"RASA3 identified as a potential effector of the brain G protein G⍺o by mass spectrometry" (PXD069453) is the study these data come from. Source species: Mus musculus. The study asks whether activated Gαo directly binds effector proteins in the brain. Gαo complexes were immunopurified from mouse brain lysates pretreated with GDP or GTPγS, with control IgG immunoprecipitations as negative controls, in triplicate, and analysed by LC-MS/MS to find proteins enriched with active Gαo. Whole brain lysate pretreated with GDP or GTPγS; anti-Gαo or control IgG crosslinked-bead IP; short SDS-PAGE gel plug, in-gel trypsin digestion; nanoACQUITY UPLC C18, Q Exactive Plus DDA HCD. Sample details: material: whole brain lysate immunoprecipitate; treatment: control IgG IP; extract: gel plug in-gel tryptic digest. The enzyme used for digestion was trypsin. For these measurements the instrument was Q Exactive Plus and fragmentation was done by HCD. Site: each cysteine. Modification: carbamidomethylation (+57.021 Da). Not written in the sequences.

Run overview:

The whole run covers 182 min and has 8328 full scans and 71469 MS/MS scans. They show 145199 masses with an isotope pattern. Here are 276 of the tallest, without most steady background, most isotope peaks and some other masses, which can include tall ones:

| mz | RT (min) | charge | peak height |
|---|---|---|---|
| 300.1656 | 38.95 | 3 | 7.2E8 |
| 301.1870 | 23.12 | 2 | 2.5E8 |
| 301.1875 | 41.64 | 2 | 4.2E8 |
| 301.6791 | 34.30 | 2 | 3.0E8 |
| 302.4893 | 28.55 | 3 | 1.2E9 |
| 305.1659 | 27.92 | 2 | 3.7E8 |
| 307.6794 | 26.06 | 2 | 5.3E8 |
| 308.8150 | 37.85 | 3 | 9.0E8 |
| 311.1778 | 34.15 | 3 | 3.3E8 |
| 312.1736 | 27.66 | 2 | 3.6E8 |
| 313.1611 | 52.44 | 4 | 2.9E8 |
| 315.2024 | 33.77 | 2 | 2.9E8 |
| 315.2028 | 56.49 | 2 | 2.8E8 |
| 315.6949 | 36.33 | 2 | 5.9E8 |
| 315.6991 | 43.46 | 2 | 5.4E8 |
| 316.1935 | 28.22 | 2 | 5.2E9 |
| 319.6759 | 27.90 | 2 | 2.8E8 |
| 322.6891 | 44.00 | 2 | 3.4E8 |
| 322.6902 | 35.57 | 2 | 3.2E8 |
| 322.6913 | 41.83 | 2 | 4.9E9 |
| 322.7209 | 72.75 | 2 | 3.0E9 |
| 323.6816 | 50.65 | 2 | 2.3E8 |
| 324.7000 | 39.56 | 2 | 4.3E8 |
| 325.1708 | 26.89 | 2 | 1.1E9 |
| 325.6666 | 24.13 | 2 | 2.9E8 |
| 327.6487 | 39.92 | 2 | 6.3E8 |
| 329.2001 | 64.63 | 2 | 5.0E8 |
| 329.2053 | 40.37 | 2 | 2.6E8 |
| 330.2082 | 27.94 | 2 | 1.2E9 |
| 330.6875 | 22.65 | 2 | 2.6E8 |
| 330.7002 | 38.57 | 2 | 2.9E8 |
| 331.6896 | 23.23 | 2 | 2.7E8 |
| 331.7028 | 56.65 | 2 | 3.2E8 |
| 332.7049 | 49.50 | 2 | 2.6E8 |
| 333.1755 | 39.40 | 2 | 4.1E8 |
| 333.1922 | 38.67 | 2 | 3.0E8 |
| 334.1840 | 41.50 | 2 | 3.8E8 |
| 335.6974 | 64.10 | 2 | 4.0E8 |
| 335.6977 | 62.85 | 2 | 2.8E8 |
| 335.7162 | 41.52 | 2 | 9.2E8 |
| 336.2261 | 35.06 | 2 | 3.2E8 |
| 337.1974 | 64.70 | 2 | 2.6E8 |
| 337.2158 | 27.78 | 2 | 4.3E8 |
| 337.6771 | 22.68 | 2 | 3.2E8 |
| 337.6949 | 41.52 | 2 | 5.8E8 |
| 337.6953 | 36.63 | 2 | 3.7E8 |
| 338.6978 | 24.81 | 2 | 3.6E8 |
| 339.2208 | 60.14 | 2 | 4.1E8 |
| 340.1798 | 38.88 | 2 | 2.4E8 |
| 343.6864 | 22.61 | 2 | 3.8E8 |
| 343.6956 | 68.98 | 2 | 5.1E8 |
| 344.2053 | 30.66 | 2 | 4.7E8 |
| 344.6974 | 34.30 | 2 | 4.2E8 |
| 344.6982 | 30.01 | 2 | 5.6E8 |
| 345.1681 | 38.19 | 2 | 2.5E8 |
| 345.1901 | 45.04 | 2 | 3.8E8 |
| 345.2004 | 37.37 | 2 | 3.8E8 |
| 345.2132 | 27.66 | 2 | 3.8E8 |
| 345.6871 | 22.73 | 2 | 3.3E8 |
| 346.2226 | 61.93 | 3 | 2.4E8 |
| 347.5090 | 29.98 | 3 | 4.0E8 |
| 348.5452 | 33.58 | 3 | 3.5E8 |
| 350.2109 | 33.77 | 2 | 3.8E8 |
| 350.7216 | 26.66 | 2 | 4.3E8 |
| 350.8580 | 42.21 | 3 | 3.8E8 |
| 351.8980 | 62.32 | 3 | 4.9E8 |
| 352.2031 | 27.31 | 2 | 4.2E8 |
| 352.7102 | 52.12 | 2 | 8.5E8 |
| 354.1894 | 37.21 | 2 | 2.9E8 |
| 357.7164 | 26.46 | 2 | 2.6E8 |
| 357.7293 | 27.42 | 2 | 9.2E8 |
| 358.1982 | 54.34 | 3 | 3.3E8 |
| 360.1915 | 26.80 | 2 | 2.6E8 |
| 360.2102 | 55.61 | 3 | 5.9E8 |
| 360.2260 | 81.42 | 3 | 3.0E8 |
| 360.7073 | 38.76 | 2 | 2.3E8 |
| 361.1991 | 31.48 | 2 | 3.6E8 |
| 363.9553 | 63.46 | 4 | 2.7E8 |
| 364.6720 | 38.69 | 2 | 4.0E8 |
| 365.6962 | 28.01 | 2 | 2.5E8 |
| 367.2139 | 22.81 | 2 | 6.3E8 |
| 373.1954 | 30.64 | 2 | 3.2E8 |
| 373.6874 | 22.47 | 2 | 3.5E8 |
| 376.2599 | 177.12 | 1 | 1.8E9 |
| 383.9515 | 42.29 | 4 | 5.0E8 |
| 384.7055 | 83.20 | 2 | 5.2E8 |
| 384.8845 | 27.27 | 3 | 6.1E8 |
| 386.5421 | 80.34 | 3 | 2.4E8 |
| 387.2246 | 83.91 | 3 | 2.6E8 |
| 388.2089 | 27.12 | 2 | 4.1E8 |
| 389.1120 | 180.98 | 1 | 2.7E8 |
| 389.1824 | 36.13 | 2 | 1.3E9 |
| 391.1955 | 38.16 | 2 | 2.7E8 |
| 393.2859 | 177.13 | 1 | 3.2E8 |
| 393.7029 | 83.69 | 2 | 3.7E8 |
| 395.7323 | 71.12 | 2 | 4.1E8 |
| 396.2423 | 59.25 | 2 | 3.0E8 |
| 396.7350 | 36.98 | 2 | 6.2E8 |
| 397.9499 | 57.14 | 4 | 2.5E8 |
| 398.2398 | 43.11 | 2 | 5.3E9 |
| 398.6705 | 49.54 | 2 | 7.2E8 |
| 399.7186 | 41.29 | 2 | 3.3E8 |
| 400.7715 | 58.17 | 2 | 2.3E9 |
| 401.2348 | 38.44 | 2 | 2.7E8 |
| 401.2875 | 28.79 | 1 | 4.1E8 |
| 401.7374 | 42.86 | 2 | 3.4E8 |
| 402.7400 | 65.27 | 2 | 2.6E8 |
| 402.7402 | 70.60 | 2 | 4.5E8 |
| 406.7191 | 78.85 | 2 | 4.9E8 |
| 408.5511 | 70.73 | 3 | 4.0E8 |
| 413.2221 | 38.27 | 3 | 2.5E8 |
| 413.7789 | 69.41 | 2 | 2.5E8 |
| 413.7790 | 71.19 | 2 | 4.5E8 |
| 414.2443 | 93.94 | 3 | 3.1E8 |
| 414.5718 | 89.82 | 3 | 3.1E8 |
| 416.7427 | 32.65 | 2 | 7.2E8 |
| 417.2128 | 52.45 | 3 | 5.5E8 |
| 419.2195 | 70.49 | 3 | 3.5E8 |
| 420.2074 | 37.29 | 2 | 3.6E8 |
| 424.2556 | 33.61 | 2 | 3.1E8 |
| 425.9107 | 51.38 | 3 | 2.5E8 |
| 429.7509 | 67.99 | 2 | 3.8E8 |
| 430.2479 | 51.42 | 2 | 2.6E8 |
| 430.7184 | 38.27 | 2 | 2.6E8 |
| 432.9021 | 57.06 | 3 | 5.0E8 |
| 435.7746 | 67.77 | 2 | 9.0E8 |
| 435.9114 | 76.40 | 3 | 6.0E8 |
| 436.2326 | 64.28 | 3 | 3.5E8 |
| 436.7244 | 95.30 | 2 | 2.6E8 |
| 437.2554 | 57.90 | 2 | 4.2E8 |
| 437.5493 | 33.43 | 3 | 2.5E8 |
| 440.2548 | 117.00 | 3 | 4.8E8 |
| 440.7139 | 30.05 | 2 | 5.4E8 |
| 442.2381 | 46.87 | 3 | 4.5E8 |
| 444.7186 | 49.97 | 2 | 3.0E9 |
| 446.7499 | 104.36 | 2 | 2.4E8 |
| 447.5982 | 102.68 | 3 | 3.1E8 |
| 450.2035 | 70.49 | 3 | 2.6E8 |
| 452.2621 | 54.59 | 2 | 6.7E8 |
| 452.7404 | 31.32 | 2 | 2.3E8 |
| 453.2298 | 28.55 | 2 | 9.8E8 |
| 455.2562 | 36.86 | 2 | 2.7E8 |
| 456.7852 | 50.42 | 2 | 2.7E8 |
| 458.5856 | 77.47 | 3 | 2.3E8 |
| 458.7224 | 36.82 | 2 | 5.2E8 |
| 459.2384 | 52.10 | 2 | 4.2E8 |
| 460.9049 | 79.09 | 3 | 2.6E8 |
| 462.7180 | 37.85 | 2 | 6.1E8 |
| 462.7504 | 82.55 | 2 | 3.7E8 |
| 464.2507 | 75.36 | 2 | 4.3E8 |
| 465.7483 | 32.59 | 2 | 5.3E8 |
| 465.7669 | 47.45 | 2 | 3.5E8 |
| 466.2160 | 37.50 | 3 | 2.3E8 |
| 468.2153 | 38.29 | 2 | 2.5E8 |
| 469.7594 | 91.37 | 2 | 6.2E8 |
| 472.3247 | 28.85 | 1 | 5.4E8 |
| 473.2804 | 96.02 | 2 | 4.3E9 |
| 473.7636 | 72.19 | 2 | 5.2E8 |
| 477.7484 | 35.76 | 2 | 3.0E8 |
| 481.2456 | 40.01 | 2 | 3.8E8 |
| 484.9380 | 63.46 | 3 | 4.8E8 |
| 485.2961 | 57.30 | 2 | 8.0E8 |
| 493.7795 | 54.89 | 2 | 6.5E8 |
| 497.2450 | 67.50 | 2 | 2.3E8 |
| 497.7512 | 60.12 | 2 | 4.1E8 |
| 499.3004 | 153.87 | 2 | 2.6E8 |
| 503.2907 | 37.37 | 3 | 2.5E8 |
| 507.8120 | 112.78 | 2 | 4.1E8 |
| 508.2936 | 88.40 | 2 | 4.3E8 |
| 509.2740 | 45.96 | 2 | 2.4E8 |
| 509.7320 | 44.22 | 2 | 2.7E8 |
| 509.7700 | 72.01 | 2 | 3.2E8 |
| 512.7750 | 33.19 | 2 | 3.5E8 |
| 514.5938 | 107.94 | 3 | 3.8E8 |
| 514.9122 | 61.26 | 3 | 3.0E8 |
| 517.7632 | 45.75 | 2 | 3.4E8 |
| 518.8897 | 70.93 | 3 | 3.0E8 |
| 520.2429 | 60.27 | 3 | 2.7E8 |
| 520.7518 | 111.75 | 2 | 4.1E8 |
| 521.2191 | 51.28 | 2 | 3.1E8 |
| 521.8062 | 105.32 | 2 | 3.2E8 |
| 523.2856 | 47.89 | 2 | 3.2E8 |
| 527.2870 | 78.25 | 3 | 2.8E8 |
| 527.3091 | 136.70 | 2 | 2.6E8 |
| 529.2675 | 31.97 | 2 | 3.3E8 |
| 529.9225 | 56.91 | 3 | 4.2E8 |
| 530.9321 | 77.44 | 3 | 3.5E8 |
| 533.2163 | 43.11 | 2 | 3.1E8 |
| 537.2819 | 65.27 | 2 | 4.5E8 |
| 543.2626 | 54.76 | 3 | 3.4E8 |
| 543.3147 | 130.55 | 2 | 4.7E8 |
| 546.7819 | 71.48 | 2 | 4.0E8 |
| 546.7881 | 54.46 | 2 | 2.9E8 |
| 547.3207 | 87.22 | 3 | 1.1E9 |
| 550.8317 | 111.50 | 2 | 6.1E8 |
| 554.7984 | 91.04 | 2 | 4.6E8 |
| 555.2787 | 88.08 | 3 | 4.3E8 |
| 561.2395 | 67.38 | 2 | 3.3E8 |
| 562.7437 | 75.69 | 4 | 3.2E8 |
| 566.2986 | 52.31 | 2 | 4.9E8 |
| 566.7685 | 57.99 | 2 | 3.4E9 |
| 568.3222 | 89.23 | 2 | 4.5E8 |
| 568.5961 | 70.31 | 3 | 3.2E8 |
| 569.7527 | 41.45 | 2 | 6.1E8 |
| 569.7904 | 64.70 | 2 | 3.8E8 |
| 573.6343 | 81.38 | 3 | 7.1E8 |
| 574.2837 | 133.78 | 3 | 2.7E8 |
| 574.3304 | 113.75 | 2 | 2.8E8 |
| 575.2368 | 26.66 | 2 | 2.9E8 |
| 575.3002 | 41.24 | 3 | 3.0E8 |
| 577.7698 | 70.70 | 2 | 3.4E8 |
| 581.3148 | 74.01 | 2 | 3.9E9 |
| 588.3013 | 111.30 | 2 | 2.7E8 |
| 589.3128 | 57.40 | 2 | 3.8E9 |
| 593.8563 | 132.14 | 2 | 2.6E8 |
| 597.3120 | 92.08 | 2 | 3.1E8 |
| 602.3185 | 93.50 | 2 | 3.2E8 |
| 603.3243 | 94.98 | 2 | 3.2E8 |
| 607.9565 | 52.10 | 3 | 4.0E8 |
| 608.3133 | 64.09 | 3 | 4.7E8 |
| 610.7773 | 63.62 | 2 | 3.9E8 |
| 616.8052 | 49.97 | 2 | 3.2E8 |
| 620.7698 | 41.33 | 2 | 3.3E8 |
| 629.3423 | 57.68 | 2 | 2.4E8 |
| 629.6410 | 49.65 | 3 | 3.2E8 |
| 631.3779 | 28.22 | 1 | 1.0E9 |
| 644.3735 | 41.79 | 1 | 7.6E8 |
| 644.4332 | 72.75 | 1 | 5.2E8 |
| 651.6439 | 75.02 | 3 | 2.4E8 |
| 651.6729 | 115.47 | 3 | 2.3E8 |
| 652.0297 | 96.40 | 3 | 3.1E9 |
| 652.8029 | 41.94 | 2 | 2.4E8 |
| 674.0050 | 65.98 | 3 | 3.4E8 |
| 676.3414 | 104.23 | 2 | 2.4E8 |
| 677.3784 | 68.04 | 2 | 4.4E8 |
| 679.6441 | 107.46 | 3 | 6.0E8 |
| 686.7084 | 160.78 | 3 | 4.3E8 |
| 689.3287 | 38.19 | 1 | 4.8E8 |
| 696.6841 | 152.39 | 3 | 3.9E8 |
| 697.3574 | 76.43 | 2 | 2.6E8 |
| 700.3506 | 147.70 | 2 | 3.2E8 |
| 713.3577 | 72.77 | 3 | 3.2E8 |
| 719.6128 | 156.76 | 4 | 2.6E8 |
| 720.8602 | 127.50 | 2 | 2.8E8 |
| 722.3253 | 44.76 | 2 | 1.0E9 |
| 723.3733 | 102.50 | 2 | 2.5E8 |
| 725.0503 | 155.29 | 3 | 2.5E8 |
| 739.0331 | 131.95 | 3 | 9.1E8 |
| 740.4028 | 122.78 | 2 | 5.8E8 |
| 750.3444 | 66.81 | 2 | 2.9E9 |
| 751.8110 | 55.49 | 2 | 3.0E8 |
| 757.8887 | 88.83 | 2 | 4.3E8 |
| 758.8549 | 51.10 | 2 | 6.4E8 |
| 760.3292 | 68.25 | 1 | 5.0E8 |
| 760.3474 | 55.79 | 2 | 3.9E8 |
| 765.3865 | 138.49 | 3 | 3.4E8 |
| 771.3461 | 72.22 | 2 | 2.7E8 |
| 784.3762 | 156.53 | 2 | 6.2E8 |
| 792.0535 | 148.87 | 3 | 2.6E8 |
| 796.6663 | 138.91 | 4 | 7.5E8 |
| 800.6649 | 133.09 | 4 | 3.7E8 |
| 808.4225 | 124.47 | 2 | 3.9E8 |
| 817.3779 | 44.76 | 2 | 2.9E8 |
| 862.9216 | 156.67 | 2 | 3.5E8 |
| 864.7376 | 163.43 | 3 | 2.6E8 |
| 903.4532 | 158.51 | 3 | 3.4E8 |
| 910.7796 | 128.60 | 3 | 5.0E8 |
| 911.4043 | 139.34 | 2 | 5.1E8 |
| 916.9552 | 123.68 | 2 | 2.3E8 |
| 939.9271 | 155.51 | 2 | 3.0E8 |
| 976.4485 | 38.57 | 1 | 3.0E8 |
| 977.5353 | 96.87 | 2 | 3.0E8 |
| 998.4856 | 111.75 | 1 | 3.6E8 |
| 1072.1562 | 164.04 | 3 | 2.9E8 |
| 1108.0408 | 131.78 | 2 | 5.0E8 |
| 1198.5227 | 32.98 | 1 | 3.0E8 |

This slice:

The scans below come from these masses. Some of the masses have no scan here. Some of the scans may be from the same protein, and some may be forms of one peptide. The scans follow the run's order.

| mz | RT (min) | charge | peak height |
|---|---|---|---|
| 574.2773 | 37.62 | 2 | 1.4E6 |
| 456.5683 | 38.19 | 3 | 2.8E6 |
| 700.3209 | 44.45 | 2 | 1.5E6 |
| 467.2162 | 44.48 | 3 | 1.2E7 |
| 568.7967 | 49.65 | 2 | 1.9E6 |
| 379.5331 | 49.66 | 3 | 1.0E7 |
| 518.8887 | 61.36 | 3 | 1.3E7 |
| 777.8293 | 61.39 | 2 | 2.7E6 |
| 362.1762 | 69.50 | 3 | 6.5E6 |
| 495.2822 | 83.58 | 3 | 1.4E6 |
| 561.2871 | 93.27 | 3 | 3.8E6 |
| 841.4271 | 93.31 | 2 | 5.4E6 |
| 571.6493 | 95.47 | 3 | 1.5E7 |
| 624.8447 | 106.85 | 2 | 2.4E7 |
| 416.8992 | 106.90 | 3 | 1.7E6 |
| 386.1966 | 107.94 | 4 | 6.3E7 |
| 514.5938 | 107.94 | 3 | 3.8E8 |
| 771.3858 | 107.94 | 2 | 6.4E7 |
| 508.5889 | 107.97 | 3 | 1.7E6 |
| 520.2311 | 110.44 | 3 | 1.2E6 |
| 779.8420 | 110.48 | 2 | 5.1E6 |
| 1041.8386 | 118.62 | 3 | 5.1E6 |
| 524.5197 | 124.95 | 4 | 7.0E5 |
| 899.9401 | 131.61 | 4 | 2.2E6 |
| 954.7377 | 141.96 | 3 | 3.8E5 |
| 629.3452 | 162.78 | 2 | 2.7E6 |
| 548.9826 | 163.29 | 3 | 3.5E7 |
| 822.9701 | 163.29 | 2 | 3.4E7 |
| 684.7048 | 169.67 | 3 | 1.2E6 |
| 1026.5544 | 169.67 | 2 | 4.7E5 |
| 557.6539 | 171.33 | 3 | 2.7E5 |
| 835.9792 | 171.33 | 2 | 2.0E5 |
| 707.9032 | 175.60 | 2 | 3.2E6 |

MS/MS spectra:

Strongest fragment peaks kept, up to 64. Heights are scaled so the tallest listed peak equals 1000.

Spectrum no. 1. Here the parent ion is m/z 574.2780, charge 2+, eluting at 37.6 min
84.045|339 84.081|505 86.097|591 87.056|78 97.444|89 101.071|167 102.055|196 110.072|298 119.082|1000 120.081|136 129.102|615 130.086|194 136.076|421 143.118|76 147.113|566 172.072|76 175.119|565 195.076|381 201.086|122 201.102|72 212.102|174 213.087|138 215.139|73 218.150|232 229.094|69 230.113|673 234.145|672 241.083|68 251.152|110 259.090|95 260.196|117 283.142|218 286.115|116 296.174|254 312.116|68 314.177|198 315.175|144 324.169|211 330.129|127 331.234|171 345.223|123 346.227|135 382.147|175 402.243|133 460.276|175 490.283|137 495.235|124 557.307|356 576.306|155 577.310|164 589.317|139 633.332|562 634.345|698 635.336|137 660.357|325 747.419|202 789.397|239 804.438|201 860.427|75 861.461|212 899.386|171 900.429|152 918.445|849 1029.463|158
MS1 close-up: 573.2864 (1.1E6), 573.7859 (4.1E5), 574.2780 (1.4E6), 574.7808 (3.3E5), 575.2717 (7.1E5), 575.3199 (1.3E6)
Putative IDs:
1. TQEEAEELAK: near certain, 99%
From: Glucose-fructose oxidoreductase domain-containing protein 1 (Gfod1, Q3UHD2)
Ions assigned: 918.445 [y8], 230.113 [b2], 129.102 [y1-H2O], 86.097 [immonium L/I], 147.113 [y1], 84.081 [immonium K-NH3], 84.045 [immonium E-H2O], 660.357 [y6], 789.397 [y7], 218.150 [y2], 102.055 [immonium E], 130.086 [y1-NH3], 460.276 [y4], 212.102 [b2-H2O], 331.234 [y3], 101.071 [immonium Q], 1029.463 [y9-NH3], 900.429 [y8-H2O], 589.317 [y5], 213.087 [b2-NH3], 330.129 [int EEA], 312.116 [int EEA-H2O]

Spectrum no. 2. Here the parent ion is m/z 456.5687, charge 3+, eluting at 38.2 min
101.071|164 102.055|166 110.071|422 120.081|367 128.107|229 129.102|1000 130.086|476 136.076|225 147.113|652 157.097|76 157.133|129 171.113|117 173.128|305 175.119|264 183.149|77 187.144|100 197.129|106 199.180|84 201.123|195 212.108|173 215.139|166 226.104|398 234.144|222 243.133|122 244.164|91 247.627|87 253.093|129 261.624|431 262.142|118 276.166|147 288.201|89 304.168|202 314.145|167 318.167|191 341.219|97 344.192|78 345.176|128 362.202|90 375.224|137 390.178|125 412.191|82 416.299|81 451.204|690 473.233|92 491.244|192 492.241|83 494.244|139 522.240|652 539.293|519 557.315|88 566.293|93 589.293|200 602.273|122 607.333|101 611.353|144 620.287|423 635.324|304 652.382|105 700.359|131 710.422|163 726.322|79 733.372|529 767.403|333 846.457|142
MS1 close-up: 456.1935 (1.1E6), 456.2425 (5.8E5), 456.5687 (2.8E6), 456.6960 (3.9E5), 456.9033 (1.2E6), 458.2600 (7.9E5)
Putative IDs:
1. (ac)-RDHALLEEQSK: very likely, 85%
From: Alpha-actinin-4 (Actn4, P57780)
Ions assigned: 129.102 [y1-H2O], 451.204 [b3], 147.113 [y1], 522.240 [b4], 733.372 [y6], 130.086 [y1-NH3], 261.624 [b4^2+], 620.287 [y5], 110.071 [immonium H], 226.104 [b3^2+], 635.324 [b5], 234.144 [y2], 491.244 [y4], 318.167 [b5^2+], 314.145 [b2], 102.055 [immonium E], 215.139 [int LE-CO], 101.071 [immonium Q], 846.457 [y7], 494.244 [a4], 253.093 [int DH], 345.176 [y3-NH3], 602.273 [y5-H2O], 243.133 [int LE], 607.333 [a5], 473.233 [y4-H2O], 362.202 [y3], 344.192 [y3-H2O]

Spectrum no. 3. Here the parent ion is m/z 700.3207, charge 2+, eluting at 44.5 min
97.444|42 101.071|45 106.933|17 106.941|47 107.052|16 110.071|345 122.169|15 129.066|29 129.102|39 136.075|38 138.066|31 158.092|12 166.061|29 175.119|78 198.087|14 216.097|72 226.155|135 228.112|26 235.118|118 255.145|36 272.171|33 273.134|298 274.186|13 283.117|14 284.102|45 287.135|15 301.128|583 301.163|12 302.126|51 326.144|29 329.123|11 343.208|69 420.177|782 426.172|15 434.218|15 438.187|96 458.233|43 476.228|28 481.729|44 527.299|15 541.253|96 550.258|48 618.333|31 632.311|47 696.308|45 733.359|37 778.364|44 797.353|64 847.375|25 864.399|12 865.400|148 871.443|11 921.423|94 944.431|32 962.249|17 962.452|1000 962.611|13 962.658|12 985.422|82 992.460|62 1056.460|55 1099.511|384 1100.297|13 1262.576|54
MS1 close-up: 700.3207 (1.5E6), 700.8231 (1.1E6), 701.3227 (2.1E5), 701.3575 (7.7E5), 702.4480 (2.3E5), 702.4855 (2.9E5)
Putative IDs:
1. HYHPSCALCVR: near certain, 99%
From: Actin-binding LIM protein 2 (Ablim2, Q8BL65)
Ions assigned: 962.452 [y8], 420.177 [b3-H2O], 301.128 [b2], 1099.511 [y9], 110.071 [immonium H], 273.134 [a2], 865.400 [y7], 235.118 [int HP], 541.253 [y9-H2O^2+], 438.187 [b3], 175.119 [y1], 1262.576 [y10], 550.258 [y9^2+], 481.729 [y8^2+], 778.364 [y6], 136.075 [immonium Y], 618.333 [y5], 434.218 [y3], 283.117 [b2-H2O], 274.186 [y2], 158.092 [y1-NH3]
Likely also present: GASQAGMTGYGM(ox)PR/2 at m/z 700.31, with 129.066 [b2], 216.097 [b3], 272.171 [y2], 476.228 [y4], 696.308 [y6], 797.353 [y7], 985.422 [y9], 1056.460 [y10]

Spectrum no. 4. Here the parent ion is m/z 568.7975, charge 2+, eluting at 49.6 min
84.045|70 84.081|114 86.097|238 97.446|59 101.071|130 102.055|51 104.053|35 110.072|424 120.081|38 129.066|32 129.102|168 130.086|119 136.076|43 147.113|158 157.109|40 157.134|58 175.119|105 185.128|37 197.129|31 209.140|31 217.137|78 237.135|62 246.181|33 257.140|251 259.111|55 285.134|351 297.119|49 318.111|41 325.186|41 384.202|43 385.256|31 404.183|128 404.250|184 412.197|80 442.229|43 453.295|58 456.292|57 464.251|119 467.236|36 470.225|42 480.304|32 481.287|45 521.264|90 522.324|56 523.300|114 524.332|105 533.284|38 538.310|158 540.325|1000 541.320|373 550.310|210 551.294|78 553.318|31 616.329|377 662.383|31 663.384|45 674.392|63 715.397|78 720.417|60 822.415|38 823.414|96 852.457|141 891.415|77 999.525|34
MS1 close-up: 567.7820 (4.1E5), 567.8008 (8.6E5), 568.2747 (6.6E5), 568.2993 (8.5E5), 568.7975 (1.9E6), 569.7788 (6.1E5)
Putative IDs:
1. HFHVPDTGVK: near certain, 99%
From: Actin-binding LIM protein 2 (Ablim2, Q8BL65)
Ions assigned: 110.072 [immonium H], 616.329 [y6], 285.134 [b2], 257.140 [a2], 404.250 [y4], 129.102 [y1-H2O], 147.113 [y1], 852.457 [y8], 404.183 [b3-H2O], 130.086 [y1-NH3], 84.081 [immonium K-NH3], 521.264 [b4], 715.397 [y7], 891.415 [b8], 384.202 [int FHV], 470.225 [int PDTGV], 120.081 [immonium F], 999.525 [y9], 246.181 [y2]

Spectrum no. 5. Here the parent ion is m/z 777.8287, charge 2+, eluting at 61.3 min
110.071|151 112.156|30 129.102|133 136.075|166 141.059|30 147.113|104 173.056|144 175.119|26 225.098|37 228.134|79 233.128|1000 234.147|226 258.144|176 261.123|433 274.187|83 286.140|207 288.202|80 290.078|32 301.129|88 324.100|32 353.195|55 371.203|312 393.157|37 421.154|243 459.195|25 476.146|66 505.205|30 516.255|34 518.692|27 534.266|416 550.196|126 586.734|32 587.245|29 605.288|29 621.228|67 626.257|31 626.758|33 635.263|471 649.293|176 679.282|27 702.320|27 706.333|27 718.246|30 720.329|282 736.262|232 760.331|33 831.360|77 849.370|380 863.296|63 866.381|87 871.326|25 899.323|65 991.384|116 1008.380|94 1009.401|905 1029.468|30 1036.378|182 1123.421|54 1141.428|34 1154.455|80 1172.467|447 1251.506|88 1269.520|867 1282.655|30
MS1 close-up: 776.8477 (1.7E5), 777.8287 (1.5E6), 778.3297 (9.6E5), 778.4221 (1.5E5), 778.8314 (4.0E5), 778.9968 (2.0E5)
Putative IDs:
1. DGLPYCEADYHSK: near certain, 99%
From: Actin-binding LIM protein 2 (Ablim2, Q8BL65)
Ions assigned: 233.128 [int PY-CO], 1009.401 [y8], 1269.520 [y10], 635.263 [y10^2+], 1172.467 [y9], 261.123 [int PY], 534.266 [y4], 849.370 [y7], 371.203 [y3], 720.329 [y6], 421.154 [int PYC], 736.262 [int PYCEAD], 234.147 [y2], 286.140 [b3], 258.144 [a3], 649.293 [y5], 136.075 [immonium Y], 110.071 [immonium H], 173.056 [b2], 129.102 [y1-H2O], 550.196 [int PYCE], 991.384 [y8-H2O], 147.113 [y1], 301.129 [int YH], 1251.506 [y10-H2O], 1154.455 [y9-H2O], 831.360 [y7-H2O], 476.146 [int CEAD], 353.195 [y3-H2O], 225.098 [int HS], 516.255 [y4-H2O], 626.758 [y10-H2O^2+ 13C], 290.078 [int CE], 586.734 [y9^2+], 324.100 [int YC], 626.257 [y10-H2O^2+], 505.205 [y8^2+], 702.320 [y6-H2O]

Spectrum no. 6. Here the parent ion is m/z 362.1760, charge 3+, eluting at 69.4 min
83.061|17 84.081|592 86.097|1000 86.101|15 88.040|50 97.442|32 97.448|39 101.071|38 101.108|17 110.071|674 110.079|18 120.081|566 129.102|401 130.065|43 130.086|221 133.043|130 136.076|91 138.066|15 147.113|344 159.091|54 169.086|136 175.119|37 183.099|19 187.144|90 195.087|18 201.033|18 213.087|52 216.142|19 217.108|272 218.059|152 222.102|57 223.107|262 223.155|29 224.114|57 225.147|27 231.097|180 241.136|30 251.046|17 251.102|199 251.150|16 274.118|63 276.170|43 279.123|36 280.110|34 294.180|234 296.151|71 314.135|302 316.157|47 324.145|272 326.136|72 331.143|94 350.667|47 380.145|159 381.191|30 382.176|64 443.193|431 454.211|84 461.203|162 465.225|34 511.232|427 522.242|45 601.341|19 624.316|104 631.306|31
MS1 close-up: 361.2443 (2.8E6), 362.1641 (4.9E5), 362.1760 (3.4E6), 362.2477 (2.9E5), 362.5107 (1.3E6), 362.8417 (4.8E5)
Putative IDs:
1. HWHLGCFK: near certain, 99%
From: Actin-binding LIM protein 2 (Ablim2, Q8BL65)
Ions assigned: 86.097 [immonium L/I], 110.071 [immonium H], 84.081 [immonium K-NH3], 120.081 [immonium F], 443.193 [b3-H2O], 511.232 [y4], 129.102 [y1-H2O], 147.113 [y1], 324.145 [b2], 294.180 [y2], 130.086 [y1-NH3], 461.203 [b3], 218.059 [int GC], 133.043 [immonium C(cam)], 624.316 [y5], 331.143 [int LGC], 454.211 [y3], 296.151 [a2], 222.102 [b3-H2O^2+], 159.091 [immonium W], 316.157 [b5^2+], 276.170 [y2-H2O], 631.306 [b5], 381.191 [y6^2+], 223.155 [int HL-CO], 101.108 [immonium K], 251.150 [int HL]

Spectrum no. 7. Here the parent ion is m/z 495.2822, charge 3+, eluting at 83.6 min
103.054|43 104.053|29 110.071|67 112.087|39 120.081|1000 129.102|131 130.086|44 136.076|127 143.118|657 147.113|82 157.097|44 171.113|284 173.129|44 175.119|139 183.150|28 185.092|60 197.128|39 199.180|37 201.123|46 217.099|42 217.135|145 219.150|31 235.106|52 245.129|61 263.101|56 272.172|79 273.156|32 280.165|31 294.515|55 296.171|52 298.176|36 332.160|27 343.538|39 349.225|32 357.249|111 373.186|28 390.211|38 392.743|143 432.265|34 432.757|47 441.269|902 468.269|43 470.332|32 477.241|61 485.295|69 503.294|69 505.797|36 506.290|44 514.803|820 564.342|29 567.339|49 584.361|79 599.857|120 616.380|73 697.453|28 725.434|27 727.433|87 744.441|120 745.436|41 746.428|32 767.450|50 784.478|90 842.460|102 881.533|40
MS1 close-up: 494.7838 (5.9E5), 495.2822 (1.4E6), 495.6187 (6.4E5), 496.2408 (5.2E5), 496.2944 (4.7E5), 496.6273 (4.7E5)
Putative IDs: not identified

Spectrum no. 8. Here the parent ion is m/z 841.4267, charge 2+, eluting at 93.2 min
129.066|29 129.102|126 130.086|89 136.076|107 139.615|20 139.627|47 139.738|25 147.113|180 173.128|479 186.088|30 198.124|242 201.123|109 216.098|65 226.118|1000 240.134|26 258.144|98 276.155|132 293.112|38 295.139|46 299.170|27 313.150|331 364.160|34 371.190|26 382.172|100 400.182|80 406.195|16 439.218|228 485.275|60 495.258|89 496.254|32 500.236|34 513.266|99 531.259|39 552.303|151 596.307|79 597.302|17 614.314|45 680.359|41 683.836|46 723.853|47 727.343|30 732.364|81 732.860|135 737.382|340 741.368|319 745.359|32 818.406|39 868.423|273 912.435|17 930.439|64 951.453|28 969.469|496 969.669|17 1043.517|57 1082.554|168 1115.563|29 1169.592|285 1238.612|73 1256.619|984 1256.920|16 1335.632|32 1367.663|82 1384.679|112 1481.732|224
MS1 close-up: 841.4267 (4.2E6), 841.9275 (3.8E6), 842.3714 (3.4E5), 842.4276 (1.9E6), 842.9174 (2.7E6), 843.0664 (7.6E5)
Putative IDs:
1. TVPQSSLTMGQLYEK: near certain, 99%
From: Gamma-aminobutyric acid receptor-associated protein-like 2 (Gabarapl2, P60521)
Ions assigned: 226.118 [int PQ], 1256.619 [y11], 969.469 [y8], 173.128 [a2], 737.382 [y6], 313.150 [int PQS], 741.368 [y13^2+], 1169.592 [y10], 868.423 [y7], 198.124 [int PQ-CO], 439.218 [y3], 1481.732 [y13], 147.113 [y1], 1082.554 [y9], 552.303 [y4], 732.860 [y13-NH3^2+], 276.155 [y2], 129.102 [y1-H2O], 1384.679 [y12], 201.123 [b2], 136.076 [immonium Y], 513.266 [b5], 258.144 [y2-H2O], 130.086 [y1-NH3], 495.258 [b5-H2O], 732.364 [y13-H2O^2+], 400.182 [int PQSS], 1238.612 [y11-H2O], 216.098 [int QS], 295.139 [int PQS-H2O], 683.836 [y12-H2O^2+], 614.314 [int PQSSLT], 680.359 [y5], 293.112 [int YE], 186.088 [int GQ], 951.453 [y8-H2O], 299.170 [int GQL], 406.195 [int LYE]

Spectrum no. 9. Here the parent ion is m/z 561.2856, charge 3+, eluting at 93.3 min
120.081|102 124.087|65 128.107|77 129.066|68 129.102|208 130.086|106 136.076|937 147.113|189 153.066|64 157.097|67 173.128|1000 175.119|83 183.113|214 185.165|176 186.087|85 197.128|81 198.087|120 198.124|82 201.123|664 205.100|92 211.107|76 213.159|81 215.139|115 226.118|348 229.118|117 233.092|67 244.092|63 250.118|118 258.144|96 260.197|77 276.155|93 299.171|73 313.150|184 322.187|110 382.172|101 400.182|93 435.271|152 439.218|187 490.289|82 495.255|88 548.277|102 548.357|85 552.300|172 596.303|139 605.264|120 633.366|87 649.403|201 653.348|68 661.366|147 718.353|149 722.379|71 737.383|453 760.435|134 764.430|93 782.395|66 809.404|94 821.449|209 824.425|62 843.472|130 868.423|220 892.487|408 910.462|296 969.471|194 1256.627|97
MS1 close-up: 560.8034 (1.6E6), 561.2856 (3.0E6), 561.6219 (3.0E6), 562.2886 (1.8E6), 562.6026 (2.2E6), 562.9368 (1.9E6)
The same neutral mass as scan 8, in a different charge state and at about the same time. Recurring here: that scan's y1, y2, y3, y4, y6, y7, y8 and y11.
Putative IDs:
1. TVPQSSLTMGQLYEK: near certain, 99%
From: Gamma-aminobutyric acid receptor-associated protein-like 2 (Gabarapl2, P60521)
Ions assigned: 173.128 [a2], 136.076 [immonium Y], 201.123 [b2], 737.383 [y6], 226.118 [int PQ], 868.423 [y7], 183.113 [b2-H2O], 129.102 [y1-H2O], 969.471 [y8], 147.113 [y1], 439.218 [y3], 313.150 [int PQS], 552.300 [y4], 215.139 [int LT], 130.086 [y1-NH3], 1256.627 [y11], 258.144 [y2-H2O], 400.182 [int PQSS], 276.155 [y2], 495.255 [b5-H2O], 186.087 [int GQ], 198.124 [int PQ-CO], 197.128 [int VP], 211.107 [y3-H2O^2+], 299.171 [int GQL], 782.395 [y14-NH3^2+]

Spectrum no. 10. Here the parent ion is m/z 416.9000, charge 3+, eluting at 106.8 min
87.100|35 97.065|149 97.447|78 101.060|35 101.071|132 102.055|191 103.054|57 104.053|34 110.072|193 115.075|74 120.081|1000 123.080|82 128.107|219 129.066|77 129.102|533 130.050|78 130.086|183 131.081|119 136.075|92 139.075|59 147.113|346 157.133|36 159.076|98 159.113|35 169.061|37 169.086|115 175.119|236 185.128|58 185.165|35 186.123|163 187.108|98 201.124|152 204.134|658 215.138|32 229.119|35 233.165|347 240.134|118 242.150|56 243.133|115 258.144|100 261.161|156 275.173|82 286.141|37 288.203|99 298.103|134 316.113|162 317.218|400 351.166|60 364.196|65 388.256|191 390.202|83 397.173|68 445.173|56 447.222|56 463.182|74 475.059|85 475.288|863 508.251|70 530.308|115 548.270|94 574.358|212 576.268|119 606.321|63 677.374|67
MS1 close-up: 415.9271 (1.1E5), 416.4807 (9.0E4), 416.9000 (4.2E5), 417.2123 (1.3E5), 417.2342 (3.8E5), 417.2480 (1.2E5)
Putative IDs:
1. FIEGEVVSALGK: near certain, 99%
From: Actin-binding LIM protein 2 (Ablim2, Q8BL65)
Ions assigned: 120.081 [immonium F], 475.288 [y5], 204.134 [y2], 129.102 [y1-H2O], 317.218 [y3], 233.165 [a2], 147.113 [y1], 574.358 [y6], 388.256 [y4], 102.055 [immonium E], 130.086 [y1-NH3], 186.123 [y2-H2O], 316.113 [int EGE], 261.161 [b2], 201.124 [int EV-CO], 298.103 [int EGE-H2O], 576.268 [b5], 131.081 [int SA-CO], 240.134 [int VSA-H2O], 243.133 [int IE], 258.144 [int VSA], 187.108 [y2-NH3], 159.076 [int SA], 548.270 [a5], 390.202 [b3], 185.128 [int AL], 242.150 [int ALG], 447.222 [b4], 286.141 [int GEV], 157.133 [int AL-CO], 229.119 [int EV], 159.113 [y3^2+], 215.138 [int IE-CO]

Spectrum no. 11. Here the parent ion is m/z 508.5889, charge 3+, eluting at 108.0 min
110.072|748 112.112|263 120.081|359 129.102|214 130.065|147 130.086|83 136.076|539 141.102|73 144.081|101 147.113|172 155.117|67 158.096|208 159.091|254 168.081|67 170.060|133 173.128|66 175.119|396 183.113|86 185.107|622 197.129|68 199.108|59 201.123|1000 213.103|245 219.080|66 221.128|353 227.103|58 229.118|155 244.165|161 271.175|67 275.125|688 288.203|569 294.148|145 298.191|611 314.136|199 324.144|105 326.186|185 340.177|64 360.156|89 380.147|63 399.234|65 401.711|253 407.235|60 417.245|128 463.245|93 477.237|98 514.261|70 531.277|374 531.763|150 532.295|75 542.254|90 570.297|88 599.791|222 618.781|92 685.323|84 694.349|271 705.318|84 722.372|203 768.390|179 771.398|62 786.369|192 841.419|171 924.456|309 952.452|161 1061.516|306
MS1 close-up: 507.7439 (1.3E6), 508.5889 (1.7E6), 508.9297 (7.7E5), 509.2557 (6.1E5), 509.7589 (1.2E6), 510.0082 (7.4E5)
Putative IDs:
1. IWYHT(-h2o)FYNELR: very likely, 90%
From: Beta-actin-like protein 2 (Actbl2, Q8BFZ3)
Ions assigned: 110.072 [immonium H], 288.203 [y2], 136.076 [immonium Y], 175.119 [y1], 120.081 [immonium F], 924.456 [y7], 1061.516 [y8], 694.349 [y5], 159.091 [immonium W], 841.419 [y6], 417.245 [y3], 618.781 [b9^2+], 514.261 [y4-NH3], 271.175 [y2-NH3], 399.234 [y3-H2O]

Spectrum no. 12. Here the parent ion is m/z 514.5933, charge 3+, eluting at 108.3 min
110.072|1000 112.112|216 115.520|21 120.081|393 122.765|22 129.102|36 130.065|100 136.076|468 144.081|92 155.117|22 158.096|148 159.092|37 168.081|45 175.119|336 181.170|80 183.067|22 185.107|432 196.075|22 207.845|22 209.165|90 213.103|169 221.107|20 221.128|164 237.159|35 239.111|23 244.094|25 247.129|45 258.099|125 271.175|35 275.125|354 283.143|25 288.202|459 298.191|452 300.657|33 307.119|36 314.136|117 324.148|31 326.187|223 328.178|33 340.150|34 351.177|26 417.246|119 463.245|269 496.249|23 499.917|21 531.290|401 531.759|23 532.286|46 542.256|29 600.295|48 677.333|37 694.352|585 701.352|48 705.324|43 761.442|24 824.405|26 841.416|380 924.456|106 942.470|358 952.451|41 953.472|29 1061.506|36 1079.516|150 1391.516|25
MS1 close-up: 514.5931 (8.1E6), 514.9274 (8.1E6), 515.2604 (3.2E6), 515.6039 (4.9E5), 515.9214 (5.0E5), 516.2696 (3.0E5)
Compared with scan 11, this peptide measures about 18.01 Da heavier. Recurring here: scan 11's y1, y2, y3, y5 and y6. Moved by the same mass: that scan's y7 to 942.470.
Putative IDs:
1. IWYHTFYNELR: very likely, 90%
From: Beta-actin-like protein 2 (Actbl2, Q8BFZ3)
Ions assigned: 110.072 [immonium H], 694.352 [y5], 136.076 [immonium Y], 288.202 [y2], 531.290 [y4], 120.081 [immonium F], 841.416 [y6], 942.470 [y7], 175.119 [y1], 417.246 [y3], 924.456 [y7-H2O], 600.295 [b4], 159.092 [immonium W], 677.333 [y5-NH3], 271.175 [y2-NH3], 351.177 [b5^2+], 244.094 [int NE], 531.759 [y8-NH3^2+]

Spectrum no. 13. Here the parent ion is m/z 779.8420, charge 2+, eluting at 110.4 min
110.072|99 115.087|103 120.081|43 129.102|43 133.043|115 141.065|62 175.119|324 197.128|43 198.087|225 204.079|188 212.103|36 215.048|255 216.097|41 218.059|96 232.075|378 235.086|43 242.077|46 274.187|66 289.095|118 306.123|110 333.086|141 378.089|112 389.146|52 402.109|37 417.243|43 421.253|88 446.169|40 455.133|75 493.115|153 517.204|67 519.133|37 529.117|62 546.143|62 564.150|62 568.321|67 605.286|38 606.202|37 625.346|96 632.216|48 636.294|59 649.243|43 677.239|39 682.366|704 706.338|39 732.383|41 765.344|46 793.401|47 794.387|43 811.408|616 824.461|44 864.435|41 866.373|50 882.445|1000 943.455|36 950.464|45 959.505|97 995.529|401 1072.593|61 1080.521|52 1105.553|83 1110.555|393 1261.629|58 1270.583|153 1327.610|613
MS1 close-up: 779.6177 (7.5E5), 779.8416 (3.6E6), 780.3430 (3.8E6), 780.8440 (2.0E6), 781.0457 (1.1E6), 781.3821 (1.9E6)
Putative IDs:
1. ACGCDLAEGGFFVR: near certain, 99%
From: Actin-binding LIM protein 2 (Ablim2, Q8BL65)
Ions assigned: 882.445 [y8], 682.366 [y6], 811.408 [y7], 1327.610 [y12], 995.529 [y9], 1110.555 [y10], 232.075 [b2], 175.119 [y1], 204.079 [a2], 1270.583 [y11], 493.115 [int CGCD], 333.086 [int GCD], 289.095 [b3], 133.043 [immonium C(cam)], 378.089 [int CGC], 218.059 [int CG], 625.346 [y5], 421.253 [y3], 568.321 [y4], 274.187 [y2], 546.143 [b5-H2O], 564.150 [b5], 389.146 [int CDL], 793.401 [y7-H2O], 120.081 [immonium F], 794.387 [y7-NH3], 649.243 [a6], 864.435 [y8-H2O], 446.169 [int GCDL], 677.239 [b6]

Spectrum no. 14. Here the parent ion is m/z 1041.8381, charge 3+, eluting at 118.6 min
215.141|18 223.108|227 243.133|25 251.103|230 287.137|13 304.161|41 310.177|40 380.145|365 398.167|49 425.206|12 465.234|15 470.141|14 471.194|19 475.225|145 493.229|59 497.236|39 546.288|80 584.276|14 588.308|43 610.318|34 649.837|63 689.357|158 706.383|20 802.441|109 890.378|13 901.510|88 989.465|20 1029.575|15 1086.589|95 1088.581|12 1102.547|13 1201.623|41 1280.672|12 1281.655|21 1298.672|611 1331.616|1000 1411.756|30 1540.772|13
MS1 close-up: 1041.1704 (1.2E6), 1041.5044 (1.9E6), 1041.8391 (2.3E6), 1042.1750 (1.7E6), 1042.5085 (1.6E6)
Putative IDs:
1. EMVTAAASSSLERSYELPDGQVITIGNER: very likely, 90%
From: Beta-actin-like protein 2 (Actbl2, Q8BFZ3)
Ions assigned: 1298.672 [y12], 380.145 [int SYE], 689.357 [y6], 475.225 [y4], 802.441 [y7], 1086.589 [y10], 901.510 [y8], 649.837 [y12^2+], 493.229 [int SYEL], 398.167 [int PDGQ], 588.308 [y5], 1201.623 [y11], 304.161 [y2], 497.236 [int PDGQV], 610.318 [int PDGQVI], 1411.756 [y13], 1281.655 [y12-NH3], 706.383 [y13^2+], 1029.575 [y9], 287.137 [y2-NH3], 1280.672 [y12-H2O]

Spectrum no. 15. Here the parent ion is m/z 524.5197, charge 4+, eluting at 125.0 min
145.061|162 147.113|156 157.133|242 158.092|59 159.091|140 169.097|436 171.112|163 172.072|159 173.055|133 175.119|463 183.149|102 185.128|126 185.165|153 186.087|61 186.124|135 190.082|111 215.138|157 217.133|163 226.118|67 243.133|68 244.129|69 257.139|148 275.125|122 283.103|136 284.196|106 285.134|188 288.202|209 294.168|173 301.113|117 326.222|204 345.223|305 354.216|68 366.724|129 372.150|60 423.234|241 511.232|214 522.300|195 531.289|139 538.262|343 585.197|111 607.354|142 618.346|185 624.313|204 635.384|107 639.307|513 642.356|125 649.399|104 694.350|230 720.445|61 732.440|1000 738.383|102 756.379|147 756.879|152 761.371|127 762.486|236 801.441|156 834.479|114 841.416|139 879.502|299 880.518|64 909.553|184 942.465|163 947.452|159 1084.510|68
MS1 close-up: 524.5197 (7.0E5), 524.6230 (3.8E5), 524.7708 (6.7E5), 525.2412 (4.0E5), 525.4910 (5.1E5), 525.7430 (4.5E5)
Against scan 6, the neutral mass is about 1010.54 Da heavier. The peaks in common include scan 6's y1, y4 and y5.
Putative IDs:
1. N(deam)GQALVALDKHWHLGCFK: very likely, 90%
2. NGQ(deam)ALVALDKHWHLGCFK: long shot, 10%
Too few site-determining ions to place the modification firmly.
From: Actin-binding LIM protein 2 (Ablim2, Q8BL65)
Ions assigned (top candidate): 511.232 [y4], 624.313 [y5], 145.061 [a2], 947.452 [y7], 147.113 [y1], 756.879 [y12^2+ 13C], 756.379 [y12^2+], 159.091 [immonium W], 283.103 [b3-H2O], 173.055 [b2], 761.371 [y6], 301.113 [b3], 1084.510 [y8], 372.150 [b4]

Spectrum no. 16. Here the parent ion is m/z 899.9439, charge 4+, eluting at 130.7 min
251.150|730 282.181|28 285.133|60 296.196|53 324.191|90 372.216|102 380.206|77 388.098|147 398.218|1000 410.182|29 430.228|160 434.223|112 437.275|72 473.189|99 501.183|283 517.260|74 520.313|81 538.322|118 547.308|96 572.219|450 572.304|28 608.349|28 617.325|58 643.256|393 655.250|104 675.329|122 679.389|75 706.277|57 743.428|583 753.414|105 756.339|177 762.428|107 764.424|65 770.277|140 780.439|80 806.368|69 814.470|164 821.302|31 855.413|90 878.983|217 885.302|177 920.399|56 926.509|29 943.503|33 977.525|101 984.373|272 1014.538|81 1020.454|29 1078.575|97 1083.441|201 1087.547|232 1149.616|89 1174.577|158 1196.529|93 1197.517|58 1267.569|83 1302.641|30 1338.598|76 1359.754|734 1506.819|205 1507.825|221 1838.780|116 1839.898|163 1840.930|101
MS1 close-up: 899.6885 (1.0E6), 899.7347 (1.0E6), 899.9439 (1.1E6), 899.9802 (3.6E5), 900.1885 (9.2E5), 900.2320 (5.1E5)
Putative IDs: unidentified

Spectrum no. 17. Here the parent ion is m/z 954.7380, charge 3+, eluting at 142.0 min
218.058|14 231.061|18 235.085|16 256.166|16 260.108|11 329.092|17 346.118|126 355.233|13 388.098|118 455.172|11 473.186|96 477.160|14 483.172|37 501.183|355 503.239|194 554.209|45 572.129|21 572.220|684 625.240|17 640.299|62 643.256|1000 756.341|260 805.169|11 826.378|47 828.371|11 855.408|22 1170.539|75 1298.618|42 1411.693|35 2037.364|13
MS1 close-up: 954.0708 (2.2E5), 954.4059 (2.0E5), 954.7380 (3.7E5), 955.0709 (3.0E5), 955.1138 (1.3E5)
Putative IDs:
1. CGQMFSEGEEMYLQGSSIWHPACR selected as M+2: very likely, 90%
From: Actin-binding LIM protein 2 (Ablim2, Q8BL65)
Ions assigned: 503.239 [y4], 346.118 [b3], 1170.539 [y10], 640.299 [y5], 826.378 [y6], 1298.618 [y11], 1411.693 [y12], 329.092 [b3-NH3], 218.058 [b2], 477.160 [b4]

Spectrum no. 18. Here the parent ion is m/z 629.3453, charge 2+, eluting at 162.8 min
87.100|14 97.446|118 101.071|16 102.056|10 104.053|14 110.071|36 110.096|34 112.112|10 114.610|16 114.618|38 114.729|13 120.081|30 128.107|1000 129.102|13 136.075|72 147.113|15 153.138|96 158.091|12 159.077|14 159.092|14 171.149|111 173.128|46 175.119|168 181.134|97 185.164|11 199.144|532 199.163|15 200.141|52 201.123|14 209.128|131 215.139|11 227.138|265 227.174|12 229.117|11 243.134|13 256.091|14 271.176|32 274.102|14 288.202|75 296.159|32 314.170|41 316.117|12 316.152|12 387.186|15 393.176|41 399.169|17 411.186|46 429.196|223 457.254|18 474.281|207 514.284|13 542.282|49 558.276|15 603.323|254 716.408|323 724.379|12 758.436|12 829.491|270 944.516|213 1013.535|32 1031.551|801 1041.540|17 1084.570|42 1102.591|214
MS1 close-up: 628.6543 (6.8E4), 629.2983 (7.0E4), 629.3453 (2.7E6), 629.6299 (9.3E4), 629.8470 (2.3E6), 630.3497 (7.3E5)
Putative IDs:
1. (ac)-LASDLLEWIR: very likely, 85%
From: Alpha-actinin-4 (Actn4, P57780) (or a close relative)
Ions assigned: 128.107 [a1], 1031.551 [y8], 199.144 [a2], 716.408 [y5], 829.491 [y6], 227.138 [b2], 603.323 [y4], 429.196 [b4], 1102.591 [y9], 944.516 [y7], 474.281 [y3], 175.119 [y1], 209.128 [b2-H2O], 288.202 [y2], 542.282 [b5], 411.186 [b4-H2O], 1084.570 [y9-H2O], 314.170 [b3], 271.176 [y2-NH3], 296.159 [b3-H2O], 1013.535 [y8-H2O], 457.254 [y3-NH3], 387.186 [int ASDL], 256.091 [int ASD-H2O], 159.077 [int AS], 159.092 [immonium W], 274.102 [int ASD], 201.123 [int DL-CO], 514.284 [a5], 243.134 [int LE], 227.174 [int LL], 158.091 [y1-NH3], 316.152 [int SDL], 215.139 [int LE-CO], 229.117 [int DL], 102.056 [immonium E]

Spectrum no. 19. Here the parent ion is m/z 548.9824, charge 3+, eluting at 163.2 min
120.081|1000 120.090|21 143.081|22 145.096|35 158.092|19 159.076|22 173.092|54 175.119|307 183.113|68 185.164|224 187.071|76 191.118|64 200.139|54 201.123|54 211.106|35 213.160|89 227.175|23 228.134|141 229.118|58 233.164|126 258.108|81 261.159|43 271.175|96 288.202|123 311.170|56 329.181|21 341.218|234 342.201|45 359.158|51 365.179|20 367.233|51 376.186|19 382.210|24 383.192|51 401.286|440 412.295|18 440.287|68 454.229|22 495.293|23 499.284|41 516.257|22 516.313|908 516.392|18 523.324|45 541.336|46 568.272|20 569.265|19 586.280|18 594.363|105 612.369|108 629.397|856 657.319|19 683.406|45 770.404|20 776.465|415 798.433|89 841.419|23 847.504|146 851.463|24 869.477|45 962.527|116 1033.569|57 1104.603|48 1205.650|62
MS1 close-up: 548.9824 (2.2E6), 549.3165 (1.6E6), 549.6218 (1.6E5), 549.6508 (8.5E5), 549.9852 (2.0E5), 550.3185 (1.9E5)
Putative IDs:
1. IVQVTAADAFLDLIR: near certain, 99%
From: Excitatory amino acid transporter 1 (Slc1a3, P56564)
Ions assigned: 120.081 [immonium F], 516.313 [y4], 629.397 [y5], 401.286 [y3], 776.465 [y6], 175.119 [y1], 341.218 [b3], 185.164 [a2], 847.504 [y7], 228.134 [int VQ], 233.164 [int FL-CO], 288.202 [y2], 962.527 [y8], 612.369 [b6], 594.363 [b6-H2O], 271.175 [y2-NH3], 213.160 [b2], 798.433 [b8], 258.108 [int AAD], 187.071 [int AD], 440.287 [b4], 183.113 [int VT-H2O], 1205.650 [y11], 229.118 [int LD], 1033.569 [y9], 311.170 [int QVT-H2O], 173.092 [int TA], 200.139 [int VQ-CO], 201.123 [int VT], 359.158 [int TAAD], 1104.603 [y10], 541.336 [b5], 683.406 [b7], 342.201 [int LDL], 523.324 [b5-H2O], 869.477 [b9], 261.159 [int FL], 499.284 [y4-NH3], 145.096 [int TA-CO], 851.463 [b9-H2O], 227.175 [int LI], 143.081 [int AA], 159.076 [int AD-CO], 329.181 [int QVT], 376.186 [int FLD], 158.092 [y1-NH3]

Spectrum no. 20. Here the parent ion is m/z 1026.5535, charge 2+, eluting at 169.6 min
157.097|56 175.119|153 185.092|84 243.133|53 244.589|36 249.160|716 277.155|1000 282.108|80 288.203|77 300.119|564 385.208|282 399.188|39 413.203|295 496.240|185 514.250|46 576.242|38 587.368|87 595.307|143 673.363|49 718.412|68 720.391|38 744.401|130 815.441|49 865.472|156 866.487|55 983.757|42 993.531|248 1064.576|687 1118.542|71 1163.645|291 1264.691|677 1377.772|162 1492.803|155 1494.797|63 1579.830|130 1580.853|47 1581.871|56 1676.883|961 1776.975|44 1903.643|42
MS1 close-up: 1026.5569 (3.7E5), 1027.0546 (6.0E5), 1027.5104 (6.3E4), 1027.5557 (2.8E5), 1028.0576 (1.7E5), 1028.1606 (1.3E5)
Putative IDs:
1. YLVPSDITVAQFMWIIR: near certain, 99%
From: Gamma-aminobutyric acid receptor-associated protein-like 2 (Gabarapl2, P60521)
Ions assigned: 277.155 [b2], 1676.883 [y14], 249.160 [a2], 1064.576 [y8], 1264.691 [y10], 300.119 [int PSD], 413.203 [int PSDI], 1163.645 [y9], 993.531 [y7], 1377.772 [y11], 865.472 [y6], 1492.803 [y12], 175.119 [y1], 1579.830 [y13], 587.368 [y4], 185.092 [int PS], 282.108 [int PSD-H2O], 288.203 [y2], 718.412 [y5], 157.097 [int PS-CO], 514.250 [int PSDIT], 399.188 [int VPSD]

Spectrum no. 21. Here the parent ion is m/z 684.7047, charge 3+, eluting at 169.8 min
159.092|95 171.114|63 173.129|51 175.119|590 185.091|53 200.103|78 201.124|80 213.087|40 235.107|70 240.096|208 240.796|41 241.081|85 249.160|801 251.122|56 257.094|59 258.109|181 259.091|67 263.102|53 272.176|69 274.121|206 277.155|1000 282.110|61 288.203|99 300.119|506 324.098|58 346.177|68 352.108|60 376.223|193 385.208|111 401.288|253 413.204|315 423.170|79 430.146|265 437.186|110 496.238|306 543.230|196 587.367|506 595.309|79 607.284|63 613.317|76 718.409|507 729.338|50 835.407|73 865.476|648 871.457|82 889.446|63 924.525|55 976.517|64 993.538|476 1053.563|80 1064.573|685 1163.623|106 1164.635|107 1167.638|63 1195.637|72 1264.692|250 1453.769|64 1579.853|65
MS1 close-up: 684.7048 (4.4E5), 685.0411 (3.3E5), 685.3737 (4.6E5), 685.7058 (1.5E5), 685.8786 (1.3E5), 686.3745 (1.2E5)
Same neutral mass as scan 20, in a different charge state and at about the same time. The peaks in common include that scan's y1, y2, y4, y5, y6, y7, y8 and y10.
Putative IDs:
1. YLVPSDITVAQFMWIIR: near certain, 99%
From: Gamma-aminobutyric acid receptor-associated protein-like 2 (Gabarapl2, P60521)
Ions assigned: 277.155 [b2], 249.160 [a2], 1064.573 [y8], 865.476 [y6], 175.119 [y1], 718.409 [y5], 300.119 [int PSD], 587.367 [y4], 993.538 [y7], 413.204 [int PSDI], 401.288 [y3], 1264.692 [y10], 376.223 [b3], 288.203 [y2], 159.092 [immonium W], 871.457 [b8-H2O], 201.124 [int TV], 200.103 [int AQ], 613.317 [int PSDITV], 976.517 [y7-NH3], 171.114 [int VA], 282.110 [int PSD-H2O], 185.091 [int PS], 173.129 [int TV-CO]

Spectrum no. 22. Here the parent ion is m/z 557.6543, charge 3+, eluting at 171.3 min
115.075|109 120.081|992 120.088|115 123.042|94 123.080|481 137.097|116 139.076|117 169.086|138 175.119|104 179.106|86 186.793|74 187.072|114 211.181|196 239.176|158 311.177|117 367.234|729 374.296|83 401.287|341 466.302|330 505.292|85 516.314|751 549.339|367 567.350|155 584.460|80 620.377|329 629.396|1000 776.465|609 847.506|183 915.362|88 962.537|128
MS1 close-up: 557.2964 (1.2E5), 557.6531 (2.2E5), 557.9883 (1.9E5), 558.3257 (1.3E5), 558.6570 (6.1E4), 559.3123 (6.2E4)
Relative to scan 19, this peptide measures about 26.02 Da heavier. Shared peaks include that scan's y1, y3, y4, y5, y6, y7 and y8. Moved by the same mass: that scan's b2 to 239.176, b3 to 367.234, b4 to 466.302, b5 to 567.350.
Putative IDs:
1. (+26)-IVQVTAADAFLDLIR: very likely, 90%
From: Excitatory amino acid transporter 1 (Slc1a3, P56564)
Ions assigned: 629.396 [y5], 120.081 [immonium F], 516.314 [y4], 367.234 [b3], 776.465 [y6], 549.339 [b5-H2O], 401.287 [y3], 466.302 [b4], 620.377 [b6-H2O], 211.181 [a2], 847.506 [y7], 239.176 [b2], 567.350 [b5], 962.537 [y8], 187.072 [int AD], 175.119 [y1]

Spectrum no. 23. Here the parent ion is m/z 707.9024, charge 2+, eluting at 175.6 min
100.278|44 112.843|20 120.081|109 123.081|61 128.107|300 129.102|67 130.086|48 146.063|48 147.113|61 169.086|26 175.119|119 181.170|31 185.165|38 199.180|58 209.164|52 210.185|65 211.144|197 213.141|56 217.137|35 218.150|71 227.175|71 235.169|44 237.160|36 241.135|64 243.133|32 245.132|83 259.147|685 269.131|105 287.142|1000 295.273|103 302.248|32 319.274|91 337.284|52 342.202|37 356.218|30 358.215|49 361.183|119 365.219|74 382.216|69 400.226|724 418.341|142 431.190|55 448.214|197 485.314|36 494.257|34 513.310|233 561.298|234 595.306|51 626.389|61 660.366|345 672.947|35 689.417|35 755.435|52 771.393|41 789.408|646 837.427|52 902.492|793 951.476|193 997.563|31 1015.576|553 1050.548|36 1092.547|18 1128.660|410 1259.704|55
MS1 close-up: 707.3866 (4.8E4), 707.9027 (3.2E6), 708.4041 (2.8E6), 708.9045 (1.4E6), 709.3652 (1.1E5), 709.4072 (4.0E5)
Putative IDs:
1. (ac)-LMLLLEVISGER: likely, 80%
From: Alpha-actinin-4 (Actn4, P57780) (or a close relative), if the peptide is right
Ions assigned: 287.142 [b2], 902.492 [y8], 400.226 [b3], 259.147 [a2], 789.408 [y7], 1015.576 [y9], 1128.660 [y10], 660.366 [y6], 128.107 [a1], 561.298 [y5], 513.310 [b4], 448.214 [y4], 361.183 [y3], 175.119 [y1], 269.131 [b2-H2O], 245.132 [int ML], 227.175 [int LL], 382.216 [b3-H2O], 626.389 [b5], 199.180 [int LL-CO], 431.190 [y4-NH3], 1259.704 [y11], 755.435 [b6], 358.215 [int MLL], 771.393 [y7-H2O], 342.202 [int LEV], 485.314 [a4], 217.137 [int ML-CO], 243.133 [int LE], 997.563 [y9-H2O], 356.218 [int LLE]

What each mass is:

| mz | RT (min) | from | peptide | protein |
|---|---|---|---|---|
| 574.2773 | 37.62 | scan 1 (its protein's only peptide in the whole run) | TQEEAEELAK | Gfod1 (rests on one peptide) |
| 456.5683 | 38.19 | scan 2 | (ac)-RDHALLEEQSK | Actn4 |
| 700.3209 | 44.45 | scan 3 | HYHPSCALCVR | Ablim2 |
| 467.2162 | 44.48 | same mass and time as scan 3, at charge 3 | HYHPSCALCVR | Ablim2 |
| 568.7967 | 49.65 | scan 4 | HFHVPDTGVK | Ablim2 |
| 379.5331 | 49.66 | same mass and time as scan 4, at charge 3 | HFHVPDTGVK | Ablim2 |
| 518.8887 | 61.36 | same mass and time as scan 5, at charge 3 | DGLPYCEADYHSK | Ablim2 |
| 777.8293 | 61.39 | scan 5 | DGLPYCEADYHSK | Ablim2 |
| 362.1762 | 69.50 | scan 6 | HWHLGCFK | Ablim2 |
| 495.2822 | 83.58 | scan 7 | unassigned | - |
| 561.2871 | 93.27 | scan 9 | TVPQSSLTMGQLYEK | Gabarapl2 |
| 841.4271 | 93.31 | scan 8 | TVPQSSLTMGQLYEK | Gabarapl2 |
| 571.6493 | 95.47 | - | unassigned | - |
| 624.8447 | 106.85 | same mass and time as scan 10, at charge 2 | FIEGEVVSALGK | Ablim2 |
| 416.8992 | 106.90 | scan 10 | FIEGEVVSALGK | Ablim2 |
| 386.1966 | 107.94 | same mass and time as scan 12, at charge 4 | IWYHTFYNELR | Actbl2 |
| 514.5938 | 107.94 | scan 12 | IWYHTFYNELR | Actbl2 |
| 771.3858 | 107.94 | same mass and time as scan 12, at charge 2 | IWYHTFYNELR | Actbl2 |
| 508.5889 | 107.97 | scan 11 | IWYHT(-h2o)FYNELR | Actbl2 |
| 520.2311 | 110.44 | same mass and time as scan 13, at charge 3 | ACGCDLAEGGFFVR | Ablim2 |
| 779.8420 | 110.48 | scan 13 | ACGCDLAEGGFFVR | Ablim2 |
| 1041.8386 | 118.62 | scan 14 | EMVTAAASSSLERSYELPDGQVITIGNER | Actbl2 |
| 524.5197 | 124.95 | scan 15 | N(deam)GQALVALDKHWHLGCFK (site uncertain) | Ablim2 |
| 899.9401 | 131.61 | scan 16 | unassigned | - |
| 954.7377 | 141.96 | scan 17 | CGQMFSEGEEMYLQGSSIWHPACR selected as M+2 | Ablim2 |
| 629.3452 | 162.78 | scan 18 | (ac)-LASDLLEWIR | Actn4 (or a close relative) |
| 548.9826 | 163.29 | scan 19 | IVQVTAADAFLDLIR | Slc1a3 |
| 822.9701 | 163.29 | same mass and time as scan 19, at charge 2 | IVQVTAADAFLDLIR | Slc1a3 |
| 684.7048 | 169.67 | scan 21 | YLVPSDITVAQFMWIIR | Gabarapl2 |
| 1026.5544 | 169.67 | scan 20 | YLVPSDITVAQFMWIIR | Gabarapl2 |
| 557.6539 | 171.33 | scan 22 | (+26)-IVQVTAADAFLDLIR | Slc1a3 |
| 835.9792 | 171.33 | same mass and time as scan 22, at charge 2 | (+26)-IVQVTAADAFLDLIR | Slc1a3 |
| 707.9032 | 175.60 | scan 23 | (ac)-LMLLLEVISGER (uncertain) | Actn4 (or a close relative), if the peptide is right |

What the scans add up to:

- Scans 2 and 18: 2 peptides of Alpha-actinin-4 (Actn4, P57780). These scans cover residues 302-311 and 634-644 of its 912 residues. 1 of the peptides could also come from a close relative. Scan 23 may belong here too.
- Scans 3, 4, 5, 6, 10, 13, 15 and 17: 8 peptides of Actin-binding LIM protein 2 (Ablim2, Q8BL65). These scans cover residues 52-65, 89-100, 162-179, 195-207, 230-264 and 420-429 of its 612 residues.
- Scans 8, 9, 20 and 21: 2 peptides of Gamma-aminobutyric acid receptor-associated protein-like 2 (Gabarapl2, P60521). These scans cover residues 49-65 and 83-97 of its 117 residues.
- Scans 11, 12 and 14: 2 peptides of Beta-actin-like protein 2 (Actbl2, Q8BFZ3). These scans cover residues 86-96 and 227-255 of its 376 residues.